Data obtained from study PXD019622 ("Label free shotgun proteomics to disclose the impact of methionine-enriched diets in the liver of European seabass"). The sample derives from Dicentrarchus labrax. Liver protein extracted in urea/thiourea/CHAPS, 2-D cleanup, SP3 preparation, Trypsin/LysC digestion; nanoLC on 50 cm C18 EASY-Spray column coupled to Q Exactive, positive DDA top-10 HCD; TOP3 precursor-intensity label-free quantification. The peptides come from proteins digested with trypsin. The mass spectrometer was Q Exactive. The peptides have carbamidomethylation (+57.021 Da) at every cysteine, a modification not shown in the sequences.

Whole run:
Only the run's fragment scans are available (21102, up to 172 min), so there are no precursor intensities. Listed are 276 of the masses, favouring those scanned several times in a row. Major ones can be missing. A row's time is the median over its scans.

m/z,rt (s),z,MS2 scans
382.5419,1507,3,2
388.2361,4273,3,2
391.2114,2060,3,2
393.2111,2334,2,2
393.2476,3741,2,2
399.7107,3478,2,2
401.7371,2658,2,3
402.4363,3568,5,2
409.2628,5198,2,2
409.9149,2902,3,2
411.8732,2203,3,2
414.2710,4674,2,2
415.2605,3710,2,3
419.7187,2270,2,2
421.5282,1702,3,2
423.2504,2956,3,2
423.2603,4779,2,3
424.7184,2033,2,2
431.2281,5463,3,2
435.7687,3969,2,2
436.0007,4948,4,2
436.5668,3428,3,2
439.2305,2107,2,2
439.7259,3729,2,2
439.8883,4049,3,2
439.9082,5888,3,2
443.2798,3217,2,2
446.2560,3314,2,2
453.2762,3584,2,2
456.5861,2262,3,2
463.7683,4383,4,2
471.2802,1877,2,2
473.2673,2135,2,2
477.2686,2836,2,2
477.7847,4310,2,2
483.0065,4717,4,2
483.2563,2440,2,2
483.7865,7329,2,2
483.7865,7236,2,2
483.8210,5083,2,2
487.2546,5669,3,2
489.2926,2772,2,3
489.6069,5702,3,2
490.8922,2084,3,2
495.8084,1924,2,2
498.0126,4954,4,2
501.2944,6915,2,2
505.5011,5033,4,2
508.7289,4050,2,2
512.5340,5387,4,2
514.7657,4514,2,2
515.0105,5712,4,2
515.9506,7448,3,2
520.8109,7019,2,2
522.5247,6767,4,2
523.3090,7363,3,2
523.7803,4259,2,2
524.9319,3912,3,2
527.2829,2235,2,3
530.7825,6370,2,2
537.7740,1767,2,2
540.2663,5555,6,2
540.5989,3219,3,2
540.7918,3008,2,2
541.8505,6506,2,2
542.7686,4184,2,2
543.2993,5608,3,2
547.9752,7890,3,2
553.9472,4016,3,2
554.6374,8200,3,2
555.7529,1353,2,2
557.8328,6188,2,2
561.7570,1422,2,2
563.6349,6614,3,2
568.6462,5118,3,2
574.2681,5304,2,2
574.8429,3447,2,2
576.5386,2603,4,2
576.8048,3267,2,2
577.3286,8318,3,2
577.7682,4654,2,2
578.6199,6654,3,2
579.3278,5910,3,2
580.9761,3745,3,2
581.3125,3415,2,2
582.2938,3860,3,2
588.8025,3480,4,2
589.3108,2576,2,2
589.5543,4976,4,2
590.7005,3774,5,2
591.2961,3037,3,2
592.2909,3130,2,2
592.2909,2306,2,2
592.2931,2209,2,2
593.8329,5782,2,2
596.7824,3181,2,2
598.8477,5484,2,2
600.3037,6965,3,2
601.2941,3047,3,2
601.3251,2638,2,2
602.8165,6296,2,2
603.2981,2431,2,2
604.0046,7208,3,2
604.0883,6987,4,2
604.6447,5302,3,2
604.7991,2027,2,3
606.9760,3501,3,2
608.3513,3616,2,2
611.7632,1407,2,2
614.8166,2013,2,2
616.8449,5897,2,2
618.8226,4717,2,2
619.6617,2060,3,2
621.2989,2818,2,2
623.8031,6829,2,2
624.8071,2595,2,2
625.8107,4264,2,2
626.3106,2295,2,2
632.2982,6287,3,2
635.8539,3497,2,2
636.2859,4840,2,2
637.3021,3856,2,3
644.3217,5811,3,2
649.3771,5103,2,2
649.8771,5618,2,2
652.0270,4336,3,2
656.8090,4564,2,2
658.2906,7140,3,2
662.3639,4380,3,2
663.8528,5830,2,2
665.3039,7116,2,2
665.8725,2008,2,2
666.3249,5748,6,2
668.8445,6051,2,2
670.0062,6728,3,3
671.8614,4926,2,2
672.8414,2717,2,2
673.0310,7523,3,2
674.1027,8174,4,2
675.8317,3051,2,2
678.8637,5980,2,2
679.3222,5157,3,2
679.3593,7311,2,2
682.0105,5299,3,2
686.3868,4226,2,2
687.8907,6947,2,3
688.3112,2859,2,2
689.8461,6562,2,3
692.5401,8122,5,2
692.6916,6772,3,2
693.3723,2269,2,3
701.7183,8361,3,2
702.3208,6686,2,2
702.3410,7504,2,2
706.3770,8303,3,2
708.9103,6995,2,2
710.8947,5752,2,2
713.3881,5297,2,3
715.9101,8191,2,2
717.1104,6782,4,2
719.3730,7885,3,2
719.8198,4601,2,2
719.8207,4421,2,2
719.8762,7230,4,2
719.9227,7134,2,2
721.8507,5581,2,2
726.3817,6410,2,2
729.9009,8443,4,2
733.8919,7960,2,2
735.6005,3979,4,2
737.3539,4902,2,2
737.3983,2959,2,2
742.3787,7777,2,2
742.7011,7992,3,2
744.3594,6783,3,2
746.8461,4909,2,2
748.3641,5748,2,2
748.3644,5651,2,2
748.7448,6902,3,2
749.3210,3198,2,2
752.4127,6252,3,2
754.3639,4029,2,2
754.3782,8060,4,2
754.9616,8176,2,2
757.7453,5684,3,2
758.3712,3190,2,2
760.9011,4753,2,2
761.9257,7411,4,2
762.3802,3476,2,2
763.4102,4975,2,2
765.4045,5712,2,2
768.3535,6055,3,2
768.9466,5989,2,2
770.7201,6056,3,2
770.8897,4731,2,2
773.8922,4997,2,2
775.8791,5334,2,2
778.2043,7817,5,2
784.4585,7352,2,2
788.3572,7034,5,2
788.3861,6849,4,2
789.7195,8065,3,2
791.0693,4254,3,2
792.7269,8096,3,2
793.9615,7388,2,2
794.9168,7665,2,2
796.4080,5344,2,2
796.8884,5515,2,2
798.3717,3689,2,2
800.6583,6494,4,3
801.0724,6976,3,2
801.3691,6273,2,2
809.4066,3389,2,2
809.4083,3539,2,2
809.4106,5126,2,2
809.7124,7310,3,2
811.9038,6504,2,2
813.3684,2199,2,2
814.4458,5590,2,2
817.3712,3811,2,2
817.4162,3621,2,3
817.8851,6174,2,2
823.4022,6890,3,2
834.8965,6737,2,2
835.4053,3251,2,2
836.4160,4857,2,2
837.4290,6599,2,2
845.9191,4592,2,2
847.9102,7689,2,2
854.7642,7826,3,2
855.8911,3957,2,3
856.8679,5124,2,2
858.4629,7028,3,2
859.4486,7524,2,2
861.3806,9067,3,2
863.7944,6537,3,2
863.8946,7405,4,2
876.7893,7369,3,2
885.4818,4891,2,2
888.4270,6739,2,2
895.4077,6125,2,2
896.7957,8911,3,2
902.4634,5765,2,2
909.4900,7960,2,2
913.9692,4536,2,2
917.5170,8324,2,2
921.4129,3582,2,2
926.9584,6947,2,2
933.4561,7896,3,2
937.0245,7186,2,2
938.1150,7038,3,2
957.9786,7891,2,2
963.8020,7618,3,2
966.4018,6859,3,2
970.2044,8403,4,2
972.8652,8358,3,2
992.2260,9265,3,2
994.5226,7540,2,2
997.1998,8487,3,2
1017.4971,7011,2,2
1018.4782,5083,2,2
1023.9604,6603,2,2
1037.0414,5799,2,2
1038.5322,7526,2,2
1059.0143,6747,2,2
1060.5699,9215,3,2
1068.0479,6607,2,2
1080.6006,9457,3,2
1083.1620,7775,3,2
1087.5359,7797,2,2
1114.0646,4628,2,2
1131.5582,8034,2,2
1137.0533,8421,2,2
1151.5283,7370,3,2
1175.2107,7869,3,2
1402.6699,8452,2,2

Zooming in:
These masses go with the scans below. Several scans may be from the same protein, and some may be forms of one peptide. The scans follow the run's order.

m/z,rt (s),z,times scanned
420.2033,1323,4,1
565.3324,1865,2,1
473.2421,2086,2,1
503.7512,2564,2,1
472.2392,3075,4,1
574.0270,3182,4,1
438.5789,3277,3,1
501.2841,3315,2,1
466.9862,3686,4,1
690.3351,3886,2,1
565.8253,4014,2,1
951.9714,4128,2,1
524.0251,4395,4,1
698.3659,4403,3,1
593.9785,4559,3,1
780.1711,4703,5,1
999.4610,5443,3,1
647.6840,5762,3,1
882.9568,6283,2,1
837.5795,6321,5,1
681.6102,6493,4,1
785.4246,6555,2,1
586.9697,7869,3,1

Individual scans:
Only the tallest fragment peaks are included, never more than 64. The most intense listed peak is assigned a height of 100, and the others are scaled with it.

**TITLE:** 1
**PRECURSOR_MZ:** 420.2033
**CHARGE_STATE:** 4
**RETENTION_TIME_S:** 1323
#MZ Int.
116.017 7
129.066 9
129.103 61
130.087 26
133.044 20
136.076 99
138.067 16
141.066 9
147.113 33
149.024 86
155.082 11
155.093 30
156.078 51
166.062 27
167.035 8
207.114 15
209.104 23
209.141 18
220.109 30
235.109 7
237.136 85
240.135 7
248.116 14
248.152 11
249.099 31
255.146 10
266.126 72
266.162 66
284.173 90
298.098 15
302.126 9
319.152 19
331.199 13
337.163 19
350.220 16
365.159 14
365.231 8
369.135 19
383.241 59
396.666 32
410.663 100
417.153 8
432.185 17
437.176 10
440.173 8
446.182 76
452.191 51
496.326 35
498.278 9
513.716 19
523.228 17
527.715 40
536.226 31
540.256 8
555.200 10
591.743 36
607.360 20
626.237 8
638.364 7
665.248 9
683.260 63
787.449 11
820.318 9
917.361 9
Rank 1: HQADACHAYQIVHK
Chance of being right: 0.99
From: Legumain (lgmn, A0A8C4EJ17)
Fragment ions: y1-18 (129.103); y1-17 (130.087); imm C(cam) (133.044); imm Y (136.076); y1 (147.113); int(AY-28) (207.114); int(HA) (209.104); int(VH-28) (209.141); int(AY) (235.109); int(VH) (237.136); b2-18 (248.116); b2-17 (249.099); b2 (266.126); y2-18 (266.162); y2 (284.173); int(CH) (298.098); b3-18 (319.152); b3 (337.163); int(IVH) (350.220); y3-18 (365.231); int(ACH) (369.135); y3 (383.241); b7^2 (410.663); b8-18^2 (437.176); int(ACHA) (440.173); b8^2 (446.182); b4 (452.191); y4 (496.326); y8^2 (498.278); b5 (523.228); b9^2 (527.715); b10^2 (591.743); y5-17 (607.360); b6-18 (665.248); b6 (683.260); y6 (787.449); b7 (820.318)

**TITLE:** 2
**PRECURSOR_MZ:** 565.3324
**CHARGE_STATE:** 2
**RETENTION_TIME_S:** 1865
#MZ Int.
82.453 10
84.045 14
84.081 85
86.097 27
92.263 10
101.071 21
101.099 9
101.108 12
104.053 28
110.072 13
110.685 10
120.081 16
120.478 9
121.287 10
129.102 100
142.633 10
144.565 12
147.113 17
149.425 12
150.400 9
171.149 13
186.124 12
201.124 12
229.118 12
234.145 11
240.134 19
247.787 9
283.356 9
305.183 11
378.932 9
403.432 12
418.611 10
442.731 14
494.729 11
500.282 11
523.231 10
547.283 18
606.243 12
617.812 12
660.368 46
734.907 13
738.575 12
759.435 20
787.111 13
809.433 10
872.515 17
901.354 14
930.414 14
Rank 1: KELVLVEGSR
Chance of being right: 0.90
From: Lysosome membrane protein 2 (LOC127370461, A0A8C4F2D3)
Fragment ions: imm E-18 (84.045); imm K-17 (84.081); imm L/I (86.097); a1 (101.108); b2-18 (240.134); y5 (547.283); y6 (660.368); y7 (759.435); y8 (872.515)

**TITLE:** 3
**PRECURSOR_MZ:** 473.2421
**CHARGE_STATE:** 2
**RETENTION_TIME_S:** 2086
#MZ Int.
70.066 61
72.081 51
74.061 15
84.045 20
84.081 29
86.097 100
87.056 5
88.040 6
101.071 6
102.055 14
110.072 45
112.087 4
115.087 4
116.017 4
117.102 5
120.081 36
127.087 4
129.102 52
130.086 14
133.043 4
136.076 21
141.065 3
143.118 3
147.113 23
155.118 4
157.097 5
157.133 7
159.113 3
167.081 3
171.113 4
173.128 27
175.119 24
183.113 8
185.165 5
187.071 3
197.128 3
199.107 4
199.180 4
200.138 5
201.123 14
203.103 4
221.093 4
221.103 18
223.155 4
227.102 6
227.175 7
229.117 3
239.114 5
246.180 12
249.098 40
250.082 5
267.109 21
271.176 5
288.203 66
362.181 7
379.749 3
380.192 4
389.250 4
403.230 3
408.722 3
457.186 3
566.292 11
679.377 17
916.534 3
Rank 1: EHLYDLR
Chance of being right: 0.98
From: Clathrin interactor 1a (clint1a, A0A8C4DP94)
Fragment ions: imm E-18 (84.045); imm L/I (86.097); imm D (88.040); a1 (102.055); imm H (110.072); imm R-17 (112.087); imm Y (136.076); y1 (175.119); int(DL-28) (201.123); int(DL) (229.117); a2 (239.114); b2-18 (249.098); b2 (267.109); y2-17 (271.176); y2 (288.203); b3-18 (362.181); b3 (380.192); y3 (403.230); y6^2 (408.722); y4 (566.292); y5 (679.377)

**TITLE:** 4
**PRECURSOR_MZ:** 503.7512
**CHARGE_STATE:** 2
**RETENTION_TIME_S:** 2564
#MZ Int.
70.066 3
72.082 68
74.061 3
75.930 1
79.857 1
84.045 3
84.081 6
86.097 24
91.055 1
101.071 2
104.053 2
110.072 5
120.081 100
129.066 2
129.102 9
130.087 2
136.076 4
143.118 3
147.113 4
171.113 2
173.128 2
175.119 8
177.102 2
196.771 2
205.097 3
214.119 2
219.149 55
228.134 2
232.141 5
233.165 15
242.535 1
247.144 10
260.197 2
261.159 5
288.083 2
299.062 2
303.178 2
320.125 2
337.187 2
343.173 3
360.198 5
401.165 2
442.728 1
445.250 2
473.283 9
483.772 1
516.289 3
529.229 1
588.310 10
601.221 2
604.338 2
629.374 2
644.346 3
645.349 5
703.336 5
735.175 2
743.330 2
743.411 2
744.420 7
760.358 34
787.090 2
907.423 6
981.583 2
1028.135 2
Rank 1: VFGDDIQGR
Chance of being right: 0.99
From: MOSC domain-containing protein (marc1, A0A8C4NRI8)
Fragment ions: imm V (72.082); imm Q-17 (84.045); imm L/I (86.097); imm Q (101.071); imm F (120.081); y1 (175.119); int(FG-28) (177.102); int(FG) (205.097); a2 (219.149); y2 (232.141); b2 (247.144); int(GDD) (288.083); int(FGD) (320.125); y3-17 (343.173); y3 (360.198); int(GDDI) (401.165); y4 (473.283); y5 (588.310); y6 (703.336); y7-17 (743.330); y7 (760.358); y8 (907.423)

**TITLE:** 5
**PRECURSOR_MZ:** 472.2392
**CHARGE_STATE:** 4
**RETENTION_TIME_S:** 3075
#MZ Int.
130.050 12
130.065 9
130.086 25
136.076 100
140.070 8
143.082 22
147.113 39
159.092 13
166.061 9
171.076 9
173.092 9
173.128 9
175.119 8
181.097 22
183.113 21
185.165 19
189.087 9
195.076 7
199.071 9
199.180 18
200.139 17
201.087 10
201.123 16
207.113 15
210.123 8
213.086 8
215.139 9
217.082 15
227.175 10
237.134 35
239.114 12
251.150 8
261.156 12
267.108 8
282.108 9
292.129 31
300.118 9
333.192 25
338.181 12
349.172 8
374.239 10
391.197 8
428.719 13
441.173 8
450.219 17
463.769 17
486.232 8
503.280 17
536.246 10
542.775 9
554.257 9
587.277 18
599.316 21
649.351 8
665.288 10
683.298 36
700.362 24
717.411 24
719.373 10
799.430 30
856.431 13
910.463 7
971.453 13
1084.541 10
Rank 1: VHTSEEIYQVIHTSDK
Chance of being right: 0.99
From: Serine protease HTRA2, mitochondrial (LOC127355090, A0A8C4H3S8)
Fragment ions: y1-17 (130.086); imm Y (136.076); y1 (147.113); b2 (237.134); b3 (338.181); y3 (349.172); int(YQV) (391.197); int(HTSD) (441.173); y4 (450.219); b5-18 (536.246); b5 (554.257); y5 (587.277); b6-18 (665.288); b6 (683.298); y6 (700.362); y7 (799.430); y8-17 (910.463)

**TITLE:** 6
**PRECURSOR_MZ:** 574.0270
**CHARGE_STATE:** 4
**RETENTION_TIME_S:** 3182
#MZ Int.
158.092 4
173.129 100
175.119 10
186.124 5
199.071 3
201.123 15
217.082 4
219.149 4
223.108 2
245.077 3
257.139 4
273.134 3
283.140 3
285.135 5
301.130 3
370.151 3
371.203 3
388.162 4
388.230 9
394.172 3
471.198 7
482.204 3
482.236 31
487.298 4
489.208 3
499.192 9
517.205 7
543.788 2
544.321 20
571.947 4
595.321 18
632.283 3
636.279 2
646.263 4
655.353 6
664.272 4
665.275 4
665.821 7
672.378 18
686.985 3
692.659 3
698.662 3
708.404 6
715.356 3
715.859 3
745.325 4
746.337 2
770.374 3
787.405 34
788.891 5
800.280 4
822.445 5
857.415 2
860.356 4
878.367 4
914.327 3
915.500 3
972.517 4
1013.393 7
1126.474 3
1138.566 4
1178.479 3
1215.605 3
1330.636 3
Rank 1: SLESYHFVDENGKDQGVNVR
Chance of being right: 0.99
From: Clathrin interactor 1a (clint1a, A0A8C4DP94)
Fragment ions: y1-17 (158.092); a2 (173.129); y1 (175.119); int(GK) (186.124); int(ES-18) (199.071); b2 (201.123); int(ES) (217.082); int(DE) (245.077); int(HF-28) (257.139); int(YH-28) (273.134); int(HF) (285.135); int(YH) (301.130); int(SYH-18) (370.151); y3-17 (371.203); int(SYH) (388.162); y3 (388.230); b8^2 (482.236); y4 (487.298); int(ESYH) (517.205); y10^2 (543.788); y5 (544.321); y15^3 (571.947); y6-17 (655.353); y12^2 (665.821); y6 (672.378); y13^2 (715.356); y13^2 13C (715.859); y7-17 (770.374); y7 (787.405); y14^2 (788.891); y15^2 (857.415); y8 (915.500); y9 (972.517); y11 (1215.605); y12 (1330.636)

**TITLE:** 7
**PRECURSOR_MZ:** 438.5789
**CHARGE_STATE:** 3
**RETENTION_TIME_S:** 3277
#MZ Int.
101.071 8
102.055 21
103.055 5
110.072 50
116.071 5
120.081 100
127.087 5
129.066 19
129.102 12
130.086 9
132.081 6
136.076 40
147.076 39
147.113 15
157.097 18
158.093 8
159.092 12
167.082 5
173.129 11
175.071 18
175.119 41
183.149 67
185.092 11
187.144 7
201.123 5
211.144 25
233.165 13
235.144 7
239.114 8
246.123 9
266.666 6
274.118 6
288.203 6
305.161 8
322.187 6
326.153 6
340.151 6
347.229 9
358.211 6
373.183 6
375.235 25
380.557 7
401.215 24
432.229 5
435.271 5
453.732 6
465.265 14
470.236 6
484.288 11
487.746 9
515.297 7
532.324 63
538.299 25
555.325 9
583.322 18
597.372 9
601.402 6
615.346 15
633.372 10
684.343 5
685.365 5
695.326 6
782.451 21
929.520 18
Rank 1: SSPLFGQLHTVK
Chance of being right: 0.99
From: MOSC domain-containing protein (marc1, A0A8C4NRI8)
Fragment ions: imm Q (101.071); imm H (110.072); imm F (120.081); y1-18 (129.102); y1-17 (130.086); a2 (147.076); y1 (147.113); b2 (175.071); y3 (347.229); int(PLF) (358.211); y10^3 (380.557); y8^2 (465.265); y4 (484.288); y5 (597.372); y7 (782.451); y8 (929.520)

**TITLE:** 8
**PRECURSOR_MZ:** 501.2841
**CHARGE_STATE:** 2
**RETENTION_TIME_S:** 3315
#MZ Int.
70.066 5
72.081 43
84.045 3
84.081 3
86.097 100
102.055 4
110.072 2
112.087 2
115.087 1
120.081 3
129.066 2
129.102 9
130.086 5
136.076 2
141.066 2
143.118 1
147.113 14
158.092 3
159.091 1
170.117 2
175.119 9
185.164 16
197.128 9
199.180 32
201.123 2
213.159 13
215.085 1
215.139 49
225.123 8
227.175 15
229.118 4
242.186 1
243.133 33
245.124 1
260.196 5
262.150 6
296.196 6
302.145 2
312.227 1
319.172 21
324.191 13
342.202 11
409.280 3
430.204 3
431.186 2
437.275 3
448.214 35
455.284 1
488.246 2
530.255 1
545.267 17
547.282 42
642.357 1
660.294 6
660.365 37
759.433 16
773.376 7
Relative to scan 2, this peptide measures about 128.10 Da lighter. Recurring here: scan 2's y5, y6 and y7.
Rank 1: ELVLVEGSR
Chance of being right: 0.99
From: Lysosome membrane protein 2 (LOC127370461, A0A8C4F2D3)
Fragment ions: imm V (72.081); imm E-18 (84.045); imm L/I (86.097); a1 (102.055); imm R-17 (112.087); y1-17 (158.092); y1 (175.119); int(LV-28) (185.164); int(VE-28) (201.123); int(LV) (213.159); a2 (215.139); b2-18 (225.123); int(VE) (229.118); b2 (243.133); y2-17 (245.124); y2 (262.150); y3-17 (302.145); int(VLV) (312.227); y3 (319.172); b3-18 (324.191); b3 (342.202); y4-18 (430.204); y4-17 (431.186); b4-18 (437.275); y4 (448.214); b4 (455.284); y5-17 (530.255); y5 (547.282); y6-18 (642.357); y6 (660.365); y7 (759.433)

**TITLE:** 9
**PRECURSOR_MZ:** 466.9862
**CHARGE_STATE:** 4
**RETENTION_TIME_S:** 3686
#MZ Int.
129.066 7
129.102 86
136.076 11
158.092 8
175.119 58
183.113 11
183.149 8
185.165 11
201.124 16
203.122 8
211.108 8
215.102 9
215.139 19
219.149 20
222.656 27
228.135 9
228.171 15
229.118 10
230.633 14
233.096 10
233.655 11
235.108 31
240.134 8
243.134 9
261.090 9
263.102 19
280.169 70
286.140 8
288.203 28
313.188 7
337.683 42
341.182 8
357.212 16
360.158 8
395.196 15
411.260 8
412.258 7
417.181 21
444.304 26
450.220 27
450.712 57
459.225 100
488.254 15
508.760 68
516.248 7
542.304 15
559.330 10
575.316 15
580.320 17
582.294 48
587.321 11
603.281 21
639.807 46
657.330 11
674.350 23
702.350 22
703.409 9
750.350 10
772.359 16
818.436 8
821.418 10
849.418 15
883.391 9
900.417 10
Rank 1: VKEMVDFVQDDDRLR
Chance of being right: 0.98
From: Clathrin interactor 1a (clint1a, A0A8C4DP94)
Fragment ions: y1-17 (158.092); y1 (175.119); int(VD) (215.102); y3^2 (222.656); int(VQ) (228.135); b2 (228.171); int(EM-28) (233.096); int(DF-28) (235.108); int(EM) (261.090); int(DF) (263.102); y4^2 (280.169); y2 (288.203); y5^2 (337.683); b3 (357.212); int(EMV) (360.158); y6^2 (395.196); y3 (444.304); y7-18^2 (450.220); y7-17^2 (450.712); y7^2 (459.225); b4 (488.254); y8^2 (508.760); y4-17 (542.304); y4 (559.330); y9^2 (582.294); b5 (587.321); y10^2 (639.807); y5-17 (657.330); a6 (674.350); b6 (702.350); y6-17 (772.359); a7 (821.418); b7 (849.418); y7-17 (900.417)

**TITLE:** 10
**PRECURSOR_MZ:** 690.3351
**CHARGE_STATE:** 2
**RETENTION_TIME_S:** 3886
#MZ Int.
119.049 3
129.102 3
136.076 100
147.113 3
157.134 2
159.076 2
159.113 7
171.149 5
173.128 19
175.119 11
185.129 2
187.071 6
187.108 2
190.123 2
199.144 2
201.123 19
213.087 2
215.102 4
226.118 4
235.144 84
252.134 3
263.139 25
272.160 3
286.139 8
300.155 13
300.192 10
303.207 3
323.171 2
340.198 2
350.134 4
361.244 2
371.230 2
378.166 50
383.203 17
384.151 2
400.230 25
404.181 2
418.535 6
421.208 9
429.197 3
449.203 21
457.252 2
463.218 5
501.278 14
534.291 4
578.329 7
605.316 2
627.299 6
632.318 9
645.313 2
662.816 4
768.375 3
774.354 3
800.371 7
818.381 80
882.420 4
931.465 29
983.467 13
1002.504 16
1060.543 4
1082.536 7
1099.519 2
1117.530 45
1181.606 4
Rank 1: YVDAIEGMTPQR
Chance of being right: 0.99
From: Lysosome membrane protein 2 (LOC127370461, A0A8C4F2D3)
Fragment ions: imm Y (136.076); int(AI-28) (157.134); int(DA-28) (159.076); y1 (175.119); int(AI) (185.129); int(DA) (187.071); int(VD-28) (187.108); int(VD) (215.102); int(PQ) (226.118); a2 (235.144); b2 (263.139); int(VDA) (286.139); int(DAI) (300.155); b3 (378.166); y3-17 (383.203); y3 (400.230); a4 (421.208); int(DAIE) (429.197); b4 (449.203); y4 (501.278); y5 (632.318); y7-18 (800.371); y7 (818.381); y8 (931.465); y9 (1002.504); y10-18 (1099.519); y10 (1117.530)

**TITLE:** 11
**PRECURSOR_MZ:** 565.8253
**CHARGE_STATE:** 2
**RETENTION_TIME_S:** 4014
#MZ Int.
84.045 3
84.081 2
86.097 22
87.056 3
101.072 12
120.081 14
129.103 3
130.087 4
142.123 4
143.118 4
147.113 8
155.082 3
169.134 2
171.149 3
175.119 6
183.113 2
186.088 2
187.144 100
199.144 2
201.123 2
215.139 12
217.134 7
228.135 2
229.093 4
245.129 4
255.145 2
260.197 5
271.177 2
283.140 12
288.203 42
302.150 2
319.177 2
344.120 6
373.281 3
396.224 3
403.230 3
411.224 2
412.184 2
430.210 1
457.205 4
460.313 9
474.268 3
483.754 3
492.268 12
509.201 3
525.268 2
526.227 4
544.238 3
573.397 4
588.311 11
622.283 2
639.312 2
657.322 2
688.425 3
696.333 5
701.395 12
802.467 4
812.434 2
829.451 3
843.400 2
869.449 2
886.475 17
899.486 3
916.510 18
Rank 1: TINNDISLIK
Chance of being right: 0.99
From: chymotrypsin (LOC127351038, A0A8C4HM90)
Fragment ions: imm K-17 (84.081); imm L/I (86.097); imm N (87.056); y1-18 (129.103); y1-17 (130.087); y1 (147.113); int(IS-18) (183.113); a2 (187.144); int(IS) (201.123); b2 (215.139); int(IN) (228.135); int(NN) (229.093); y2 (260.197); int(NND) (344.120); y3 (373.281); int(INND) (457.205); y4 (460.313); y5 (573.397); y6 (688.425); y7 (802.467); y8-17 (899.486); y8 (916.510)
Probably mixed in: FPGQLNADLR/2 at m/z 565.80, with y1 (175.119); b2 (245.129); y2 (288.203); b3 (302.150); y3 (403.230); b4 (430.210); y4 (474.268); y5 (588.311); y6 (701.395); y7 (829.451); b8 (843.400); y8 (886.475)

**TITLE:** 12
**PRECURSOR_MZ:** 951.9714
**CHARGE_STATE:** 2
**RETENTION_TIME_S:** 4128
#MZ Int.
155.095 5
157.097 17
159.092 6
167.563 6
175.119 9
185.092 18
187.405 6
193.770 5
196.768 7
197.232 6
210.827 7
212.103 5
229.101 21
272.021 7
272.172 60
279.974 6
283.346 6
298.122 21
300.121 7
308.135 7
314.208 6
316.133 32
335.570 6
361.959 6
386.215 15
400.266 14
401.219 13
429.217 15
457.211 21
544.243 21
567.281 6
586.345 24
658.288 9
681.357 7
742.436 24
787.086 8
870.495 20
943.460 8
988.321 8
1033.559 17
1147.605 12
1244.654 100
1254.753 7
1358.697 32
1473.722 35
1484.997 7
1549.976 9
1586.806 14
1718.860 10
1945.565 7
Rank 1: SPMIDNPNYQGVWKPR picked at isotope +1
Chance of being right: 0.90
From: Calnexin (canx, A0A8C4NQV1)
Fragment ions: a2 (157.097); imm W (159.092); y1 (175.119); b2 (185.092); int(NP) (212.103); int(PM) (229.101); y2 (272.172); b3-18 (298.122); b3 (316.133); y3 (400.266); a4 (401.219); b4 (429.217); int(PMID) (457.211); b5 (544.243); y4 (586.345); b6 (658.288); y6 (742.436); y7 (870.495); y8 (1033.559); y9 (1147.605); y10 (1244.654); y11 (1358.697); y12 (1473.722); y13 (1586.806)

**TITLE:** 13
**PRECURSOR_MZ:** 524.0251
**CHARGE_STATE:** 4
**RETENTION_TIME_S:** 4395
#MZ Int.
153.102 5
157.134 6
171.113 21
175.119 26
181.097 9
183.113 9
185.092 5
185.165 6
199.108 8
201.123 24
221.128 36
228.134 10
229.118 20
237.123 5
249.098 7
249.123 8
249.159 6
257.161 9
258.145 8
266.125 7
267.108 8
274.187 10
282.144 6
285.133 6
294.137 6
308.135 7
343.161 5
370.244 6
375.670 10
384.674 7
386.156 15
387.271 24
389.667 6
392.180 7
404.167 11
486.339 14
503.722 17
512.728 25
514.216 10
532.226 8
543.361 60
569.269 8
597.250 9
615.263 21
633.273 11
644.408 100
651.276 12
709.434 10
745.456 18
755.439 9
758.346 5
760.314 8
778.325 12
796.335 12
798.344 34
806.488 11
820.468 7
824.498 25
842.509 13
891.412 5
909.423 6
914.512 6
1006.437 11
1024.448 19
Rank 1: EHHQTYLDLNPTTGVIVR
Chance of being right: 0.99
From: Lysosome membrane protein 2 (LOC127370461, A0A8C4F2D3)
Fragment ions: int(PT-28) (171.113); y1 (175.119); int(PT-18) (181.097); int(PT) (199.108); int(LD-28) (201.123); int(LN) (228.134); int(LD) (229.118); b2-18 (249.098); y2-17 (257.161); int(TGV) (258.145); int(HQ) (266.125); b2 (267.108); y2 (274.187); b5-18^2 (308.135); int(DLN) (343.161); y3-17 (370.244); b3-18 (386.156); y3 (387.271); b6-18^2 (389.667); int(YLD) (392.180); b3 (404.167); y4 (486.339); b8-18^2 (503.722); b8^2 (512.728); b4-18 (514.216); b4 (532.226); y5 (543.361); b9^2 (569.269); b5-18 (615.263); b5 (633.273); y6 (644.408); y7 (745.456); b6-18 (778.325); b6 (796.335); y8-18 (824.498); y8 (842.509); b7-18 (891.412); b7 (909.423); b8-18 (1006.437); b8 (1024.448)

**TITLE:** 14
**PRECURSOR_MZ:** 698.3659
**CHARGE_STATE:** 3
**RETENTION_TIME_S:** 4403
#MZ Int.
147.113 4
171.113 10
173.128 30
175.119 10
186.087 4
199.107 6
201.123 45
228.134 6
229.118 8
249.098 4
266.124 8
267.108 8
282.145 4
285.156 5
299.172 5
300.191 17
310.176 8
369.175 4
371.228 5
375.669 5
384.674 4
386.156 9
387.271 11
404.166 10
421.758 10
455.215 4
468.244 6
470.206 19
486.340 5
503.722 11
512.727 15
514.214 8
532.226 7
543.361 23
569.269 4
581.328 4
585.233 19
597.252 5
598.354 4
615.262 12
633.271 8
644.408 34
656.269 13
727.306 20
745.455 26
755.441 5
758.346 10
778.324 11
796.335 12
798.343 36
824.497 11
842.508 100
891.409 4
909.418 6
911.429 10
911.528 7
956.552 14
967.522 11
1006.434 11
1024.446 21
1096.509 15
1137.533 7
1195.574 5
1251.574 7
Same neutral mass as scan 13, at another charge and at about the same time. Recurring here: scan 13's b9^2, y1, y3, y4, y5, y6, y7 and y8.
Rank 1: EHHQTYLDLNPTTGVIVR
Chance of being right: 0.99
From: Lysosome membrane protein 2 (LOC127370461, A0A8C4F2D3)
Fragment ions: int(PT-28) (171.113); y1 (175.119); int(PT) (199.107); int(LD-28) (201.123); int(LN) (228.134); int(LD) (229.118); b2-18 (249.098); int(HQ) (266.124); b2 (267.108); int(TGVI) (371.228); b3-18 (386.156); y3 (387.271); b3 (404.166); y8^2 (421.758); b7^2 (455.215); y4 (486.340); b8-18^2 (503.722); b8^2 (512.727); b4-18 (514.214); b4 (532.226); y5 (543.361); b9^2 (569.269); b5-18 (615.262); b5 (633.271); y6 (644.408); y7 (745.455); b6-18 (778.324); b6 (796.335); y8-18 (824.497); y8 (842.508); b7-18 (891.409); b7 (909.418); y9 (956.552); b8-18 (1006.434); b8 (1024.446); b9 (1137.533); b10 (1251.574)

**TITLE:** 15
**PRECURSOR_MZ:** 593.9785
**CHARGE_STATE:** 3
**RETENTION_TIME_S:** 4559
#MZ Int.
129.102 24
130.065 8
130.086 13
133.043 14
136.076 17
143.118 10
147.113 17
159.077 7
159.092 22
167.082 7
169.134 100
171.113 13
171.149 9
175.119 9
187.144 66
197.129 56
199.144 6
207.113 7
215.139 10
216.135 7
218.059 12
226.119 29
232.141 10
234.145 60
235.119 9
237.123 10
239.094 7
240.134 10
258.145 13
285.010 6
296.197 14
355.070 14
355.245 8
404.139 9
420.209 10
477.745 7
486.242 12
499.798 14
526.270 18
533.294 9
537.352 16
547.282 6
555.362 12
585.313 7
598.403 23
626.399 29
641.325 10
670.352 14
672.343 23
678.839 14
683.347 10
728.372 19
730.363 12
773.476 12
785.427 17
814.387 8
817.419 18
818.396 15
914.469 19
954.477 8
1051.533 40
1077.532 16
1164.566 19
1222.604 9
Rank 1: GAPVVASFPHFHLADSK
Chance of being right: 0.99
From: Lysosome membrane protein 2 (LOC127370461, A0A8C4F2D3)
Fragment ions: y1-18 (129.102); y1-17 (130.086); y1 (147.113); y2-18 (216.135); b3 (226.119); y2 (234.145); y5-18^2 (258.145); int(PVV) (296.197); y4 (420.209); y8^2 (477.745); y9^2 (526.270); y5 (533.294); y6 (670.352); y12^2 (678.839); y13^2 (728.372); y7 (817.419); y8 (954.477); y9 (1051.533)

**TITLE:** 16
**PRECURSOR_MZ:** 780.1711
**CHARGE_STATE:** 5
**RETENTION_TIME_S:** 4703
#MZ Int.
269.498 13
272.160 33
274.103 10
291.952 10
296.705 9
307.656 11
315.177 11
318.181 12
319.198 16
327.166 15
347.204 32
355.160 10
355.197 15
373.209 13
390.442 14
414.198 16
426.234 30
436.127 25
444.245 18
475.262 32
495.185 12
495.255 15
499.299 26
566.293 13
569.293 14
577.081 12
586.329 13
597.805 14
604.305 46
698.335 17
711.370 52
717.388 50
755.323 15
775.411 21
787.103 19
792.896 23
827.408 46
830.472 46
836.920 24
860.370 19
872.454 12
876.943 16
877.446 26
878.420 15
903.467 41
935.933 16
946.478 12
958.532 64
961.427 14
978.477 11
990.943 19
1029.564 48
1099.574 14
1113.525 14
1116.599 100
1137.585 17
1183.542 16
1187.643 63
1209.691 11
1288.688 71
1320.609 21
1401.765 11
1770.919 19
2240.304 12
Rank 1: ASRPYSIQPHGVQYSVEQDGTLYHNELEESYTAK
Chance of being right: 0.90
From: Hephaestin (cp, A0A8C4EHH6)
Fragment ions: int(GTL) (272.160); int(DGT) (274.103); b3 (315.177); y3 (319.198); y7^2 (414.198); int(SIQP) (426.234); y5 (569.293); b11^2 (597.805); y6 (698.335); b13^2 (711.370); b7 (775.411); b14^2 (792.896); b15-18^2 (827.408); b16-18^2 (876.943); b16-17^2 (877.446); b8 (903.467); y17-17^2 (990.943); y19^2 (1113.525); b10 (1137.585); y10 (1183.542); y11 (1320.609); b16 (1770.919)

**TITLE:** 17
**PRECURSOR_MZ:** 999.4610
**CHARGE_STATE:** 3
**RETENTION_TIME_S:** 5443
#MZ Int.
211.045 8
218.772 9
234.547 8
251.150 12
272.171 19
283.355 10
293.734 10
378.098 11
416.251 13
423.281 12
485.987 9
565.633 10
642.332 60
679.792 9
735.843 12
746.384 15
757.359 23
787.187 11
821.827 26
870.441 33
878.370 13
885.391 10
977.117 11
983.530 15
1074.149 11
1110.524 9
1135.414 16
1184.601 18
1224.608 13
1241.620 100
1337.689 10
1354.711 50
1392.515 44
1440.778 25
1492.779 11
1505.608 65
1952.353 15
Rank 1: EDCCADRLN(deam)GAEIHIGNSLLDGGAANPR
Chance of being right: 0.85
Competing matches: something else 0.15
From: Fucose binding lectin (B5AXH0)
Fragment ions: int(IH) (251.150); y2 (272.171); y7 (642.332); y15^2 (746.384); y8 (757.359); b14^2 (821.827); y9 (870.441); b15^2 (878.370); y10 (983.530); b9 (1135.414); y12 (1184.601); y13-17 (1224.608); y13 (1241.620); y14-17 (1337.689); y14 (1354.711); b12 (1392.515); b13 (1505.608)

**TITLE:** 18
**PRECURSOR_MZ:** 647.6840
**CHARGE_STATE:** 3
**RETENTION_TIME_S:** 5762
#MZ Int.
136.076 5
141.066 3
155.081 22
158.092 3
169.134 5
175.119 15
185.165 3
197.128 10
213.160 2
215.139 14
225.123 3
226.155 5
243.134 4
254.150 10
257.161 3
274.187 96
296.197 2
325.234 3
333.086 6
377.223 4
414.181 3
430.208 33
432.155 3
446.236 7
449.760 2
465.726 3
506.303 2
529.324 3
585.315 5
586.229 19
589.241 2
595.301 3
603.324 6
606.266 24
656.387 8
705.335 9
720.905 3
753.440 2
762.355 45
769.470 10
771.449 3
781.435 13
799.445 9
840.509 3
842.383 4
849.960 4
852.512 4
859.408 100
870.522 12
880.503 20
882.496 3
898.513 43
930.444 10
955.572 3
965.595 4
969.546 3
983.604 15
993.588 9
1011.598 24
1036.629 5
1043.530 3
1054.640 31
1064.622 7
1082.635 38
Rank 1: not identified

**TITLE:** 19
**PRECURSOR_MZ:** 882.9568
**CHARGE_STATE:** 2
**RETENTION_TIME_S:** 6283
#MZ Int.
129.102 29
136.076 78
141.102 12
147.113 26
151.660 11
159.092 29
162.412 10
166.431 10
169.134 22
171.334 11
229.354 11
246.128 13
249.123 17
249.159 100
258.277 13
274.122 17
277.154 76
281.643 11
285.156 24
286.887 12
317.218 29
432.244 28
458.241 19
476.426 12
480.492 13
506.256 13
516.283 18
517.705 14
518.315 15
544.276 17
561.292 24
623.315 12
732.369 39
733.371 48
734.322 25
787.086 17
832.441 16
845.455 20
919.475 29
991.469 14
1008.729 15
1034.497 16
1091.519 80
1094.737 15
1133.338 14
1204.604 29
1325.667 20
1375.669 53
Rank 1: LYIGNLGDSVTAEDLGK
Chance of being right: 0.99
From: RRM domain-containing protein (A0A8P4G567)
Fragment ions: y1-18 (129.102); imm Y (136.076); y1 (147.113); a2 (249.159); b2 (277.154); int(IGN) (285.156); y3 (317.218); y4 (432.244); b5-17 (544.276); y7 (733.371); y8 (832.441); y9 (919.475); y10 (1034.497); y11 (1091.519); y14 (1375.669)

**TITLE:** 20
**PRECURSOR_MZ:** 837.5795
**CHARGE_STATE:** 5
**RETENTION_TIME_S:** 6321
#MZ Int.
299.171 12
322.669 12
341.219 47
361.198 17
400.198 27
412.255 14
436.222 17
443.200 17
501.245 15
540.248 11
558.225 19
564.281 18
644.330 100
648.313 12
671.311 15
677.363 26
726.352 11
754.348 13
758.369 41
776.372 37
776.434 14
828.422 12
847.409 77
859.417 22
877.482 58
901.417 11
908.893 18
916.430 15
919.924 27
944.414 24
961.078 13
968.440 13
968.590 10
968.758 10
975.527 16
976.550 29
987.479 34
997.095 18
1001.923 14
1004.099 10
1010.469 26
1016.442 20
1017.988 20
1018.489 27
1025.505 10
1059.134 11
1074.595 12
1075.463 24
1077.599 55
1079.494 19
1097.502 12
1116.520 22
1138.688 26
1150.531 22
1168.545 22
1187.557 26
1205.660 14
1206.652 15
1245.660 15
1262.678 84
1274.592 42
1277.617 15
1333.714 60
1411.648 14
Rank 1: YVHTFGAAYSAIDGNRDPVFDAGSCTHSAEQTNPWWR
Chance of being right: 0.99
From: Fucose binding lectin (B5AXH0)
Fragment ions: y4^2 (322.669); y2 (361.198); b3 (400.198); int(HTFG) (443.200); b4 (501.245); b10-18^2 (540.248); y4 (644.330); b5 (648.313); y5 (758.369); b7 (776.372); b8 (847.409); y6 (859.417); y15^2 (908.893); b17^2 (919.924); y16^2 (944.414); y7 (987.479); y17^2 (1001.923); b9 (1010.469); b19^2 (1017.988); b19^2 13C (1018.489); y18^2 (1075.463); b10-18 (1079.494); b10 (1097.502); y8 (1116.520); b11-18 (1150.531); b11 (1168.545); y9 (1187.557); y10 (1274.592); y11 (1411.648)

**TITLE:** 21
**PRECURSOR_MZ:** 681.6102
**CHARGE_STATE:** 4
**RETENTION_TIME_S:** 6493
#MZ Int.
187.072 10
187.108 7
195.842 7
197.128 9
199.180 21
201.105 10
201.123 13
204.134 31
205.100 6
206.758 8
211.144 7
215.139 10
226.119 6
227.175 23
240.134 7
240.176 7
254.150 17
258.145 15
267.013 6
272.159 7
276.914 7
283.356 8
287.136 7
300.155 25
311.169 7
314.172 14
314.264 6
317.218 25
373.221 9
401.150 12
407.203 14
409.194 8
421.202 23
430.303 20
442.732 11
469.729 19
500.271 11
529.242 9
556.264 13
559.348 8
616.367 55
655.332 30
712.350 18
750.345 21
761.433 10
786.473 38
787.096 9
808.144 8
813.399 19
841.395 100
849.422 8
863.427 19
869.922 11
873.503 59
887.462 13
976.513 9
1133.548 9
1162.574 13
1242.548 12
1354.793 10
Rank 1: HRDFVGEPMGDKPVTALSGIGEILGK
Chance of being right: 0.99
From: Barrier-to-autointegration factor-like protein (LOC127361246, A0A8P4GFV2)
Fragment ions: int(GE) (187.072); y2-17 (187.108); int(PV) (197.128); int(IL-28) (199.180); int(VT) (201.123); y2 (204.134); b3^2 (205.100); int(IL) (227.175); int(LSG-18) (240.134); int(VTA-18) (254.150); int(LSG) (258.145); int(VTA) (272.159); int(IGE) (300.155); y3 (317.218); int(PMGD) (401.150); b3 (409.194); b7^2 (421.202); y4 (430.303); b8^2 (469.729); int(PMGDK) (529.242); b4 (556.264); y5 (559.348); y6 (616.367); b5 (655.332); b6 (712.350); y8 (786.473); a7 (813.399); b7 (841.395); y9 (873.503); y14 (1354.793)

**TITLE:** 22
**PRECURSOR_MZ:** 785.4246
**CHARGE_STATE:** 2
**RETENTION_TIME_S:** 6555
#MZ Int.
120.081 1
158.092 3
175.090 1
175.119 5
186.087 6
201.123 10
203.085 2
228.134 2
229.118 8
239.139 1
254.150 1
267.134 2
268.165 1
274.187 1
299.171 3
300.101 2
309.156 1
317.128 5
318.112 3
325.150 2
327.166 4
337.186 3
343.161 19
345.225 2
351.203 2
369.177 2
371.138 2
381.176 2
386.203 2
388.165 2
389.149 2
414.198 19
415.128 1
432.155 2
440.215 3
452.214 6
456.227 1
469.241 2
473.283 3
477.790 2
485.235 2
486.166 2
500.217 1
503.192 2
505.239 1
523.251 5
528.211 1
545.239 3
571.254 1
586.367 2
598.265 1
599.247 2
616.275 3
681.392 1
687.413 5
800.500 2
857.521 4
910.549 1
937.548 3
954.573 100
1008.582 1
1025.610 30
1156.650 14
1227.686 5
Rank 1: DLNAMAPGLTIQAVR
Chance of being right: 0.99
From: Erlin-1 (erlin1, A0A8C4DJ37)
Fragment ions: y1-17 (158.092); int(AM-28) (175.090); y1 (175.119); int(NA) (186.087); a2 (201.123); int(AM) (203.085); int(LN) (228.134); b2 (229.118); int(PGL) (268.165); y2 (274.187); int(LNA) (299.171); int(NAM) (317.128); b3-18 (325.150); b3 (343.161); y3 (345.225); a4 (386.203); int(NAMA) (388.165); b4 (414.198); y4 (473.283); y9^2 (477.790); b5-17 (528.211); b5 (545.239); y5 (586.367); b6-18 (598.265); b6-17 (599.247); b6 (616.275); y6 (687.413); y7 (800.500); y8 (857.521); y9-17 (937.548); y9 (954.573); y10-17 (1008.582); y10 (1025.610); y11 (1156.650); y12 (1227.686)

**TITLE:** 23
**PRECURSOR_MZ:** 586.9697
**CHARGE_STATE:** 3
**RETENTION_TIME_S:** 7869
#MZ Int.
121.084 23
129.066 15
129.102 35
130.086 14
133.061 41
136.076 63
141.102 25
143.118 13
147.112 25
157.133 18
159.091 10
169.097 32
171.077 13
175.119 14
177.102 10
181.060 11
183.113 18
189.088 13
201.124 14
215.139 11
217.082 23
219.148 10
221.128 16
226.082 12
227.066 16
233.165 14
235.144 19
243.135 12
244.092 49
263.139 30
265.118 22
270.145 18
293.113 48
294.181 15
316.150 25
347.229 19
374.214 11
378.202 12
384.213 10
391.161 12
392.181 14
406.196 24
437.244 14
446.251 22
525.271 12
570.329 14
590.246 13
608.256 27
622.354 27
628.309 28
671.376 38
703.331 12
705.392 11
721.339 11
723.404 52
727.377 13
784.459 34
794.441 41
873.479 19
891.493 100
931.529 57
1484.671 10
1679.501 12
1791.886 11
Rank 1: TDVYELFPATFQTVK
Chance of being right: 0.99
From: Hephaestin (cp, A0A8C4EHH6)
Fragment ions: y1-18 (129.102); y1-17 (130.086); imm Y (136.076); y1 (147.112); a2 (189.088); b2 (217.082); int(PAT) (270.145); b3 (316.150); y3 (347.229); int(VYE) (392.181); int(YEL) (406.196); y8-18^2 (437.244); y8^2 (446.251); b5-18 (590.246); b5 (608.256); y5 (622.354); b6-18 (703.331); y6-18 (705.392); b6 (721.339); y6 (723.404); y7 (794.441); y8-18 (873.479); y8 (891.493)

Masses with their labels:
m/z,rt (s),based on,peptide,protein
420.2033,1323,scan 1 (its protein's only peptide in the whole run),HQADACHAYQIVHK,lgmn (rests on one peptide)
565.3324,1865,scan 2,KELVLVEGSR,Lysosome membrane protein 2 (A0A8C4F2D3)
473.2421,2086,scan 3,EHLYDLR,clint1a
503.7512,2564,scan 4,VFGDDIQGR,marc1
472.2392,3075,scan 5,VHTSEEIYQVIHTSDK,"Serine protease HTRA2, mitochondrial (A0A8C4H3S8)"
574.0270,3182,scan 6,SLESYHFVDENGKDQGVNVR,clint1a
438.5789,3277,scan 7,SSPLFGQLHTVK,marc1
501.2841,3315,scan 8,ELVLVEGSR,Lysosome membrane protein 2 (A0A8C4F2D3)
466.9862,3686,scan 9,VKEMVDFVQDDDRLR,clint1a
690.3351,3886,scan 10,YVDAIEGMTPQR,Lysosome membrane protein 2 (A0A8C4F2D3)
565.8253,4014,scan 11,TINNDISLIK,chymotrypsin (A0A8C4HM90)
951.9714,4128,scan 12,SPMIDNPNYQGVWKPR picked at isotope +1,canx
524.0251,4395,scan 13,EHHQTYLDLNPTTGVIVR,Lysosome membrane protein 2 (A0A8C4F2D3)
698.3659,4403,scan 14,EHHQTYLDLNPTTGVIVR,Lysosome membrane protein 2 (A0A8C4F2D3)
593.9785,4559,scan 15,GAPVVASFPHFHLADSK,Lysosome membrane protein 2 (A0A8C4F2D3)
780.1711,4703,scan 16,ASRPYSIQPHGVQYSVEQDGTLYHNELEESYTAK,Hephaestin (A0A8C4EHH6)
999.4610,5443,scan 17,EDCCADRLN(deam)GAEIHIGNSLLDGGAANPR,Fucose binding lectin (B5AXH0)
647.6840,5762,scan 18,unknown,-
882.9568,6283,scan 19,LYIGNLGDSVTAEDLGK,RRM domain-containing protein (A0A8P4G567)
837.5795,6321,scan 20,YVHTFGAAYSAIDGNRDPVFDAGSCTHSAEQTNPWWR,Fucose binding lectin (B5AXH0)
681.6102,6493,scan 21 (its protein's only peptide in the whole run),HRDFVGEPMGDKPVTALSGIGEILGK,Barrier-to-autointegration factor-like protein (A0A8P4GFV2) (rests on one peptide)
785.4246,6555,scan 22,DLNAMAPGLTIQAVR,erlin1
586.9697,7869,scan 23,TDVYELFPATFQTVK,Hephaestin (A0A8C4EHH6)

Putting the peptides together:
- Scans 2, 8, 10, 13, 14 and 15: 5 peptides of Lysosome membrane protein 2 (LOC127370461, A0A8C4F2D3). These scans cover residues 41-50 and 338-384 of its 520 residues.
- Scans 3, 6 and 9: 3 peptides of Clathrin interactor 1a (clint1a, A0A8C4DP94). These scans cover residues 172-198 and 201-215 of its 697 residues.
- Scans 4 and 7: 2 peptides of MOSC domain-containing protein (marc1, A0A8C4NRI8). These scans cover residues 143-151 and 303-314 of its 330 residues.
- Scans 16 and 23: 2 peptides of Hephaestin (cp, A0A8C4EHH6). These scans cover residues 467-500 and 1024-1038 of its 1082 residues.
- Scans 17 and 20: 2 peptides of Fucose binding lectin (B5AXH0). These scans cover residues 36-72 and 90-117 of its 311 residues.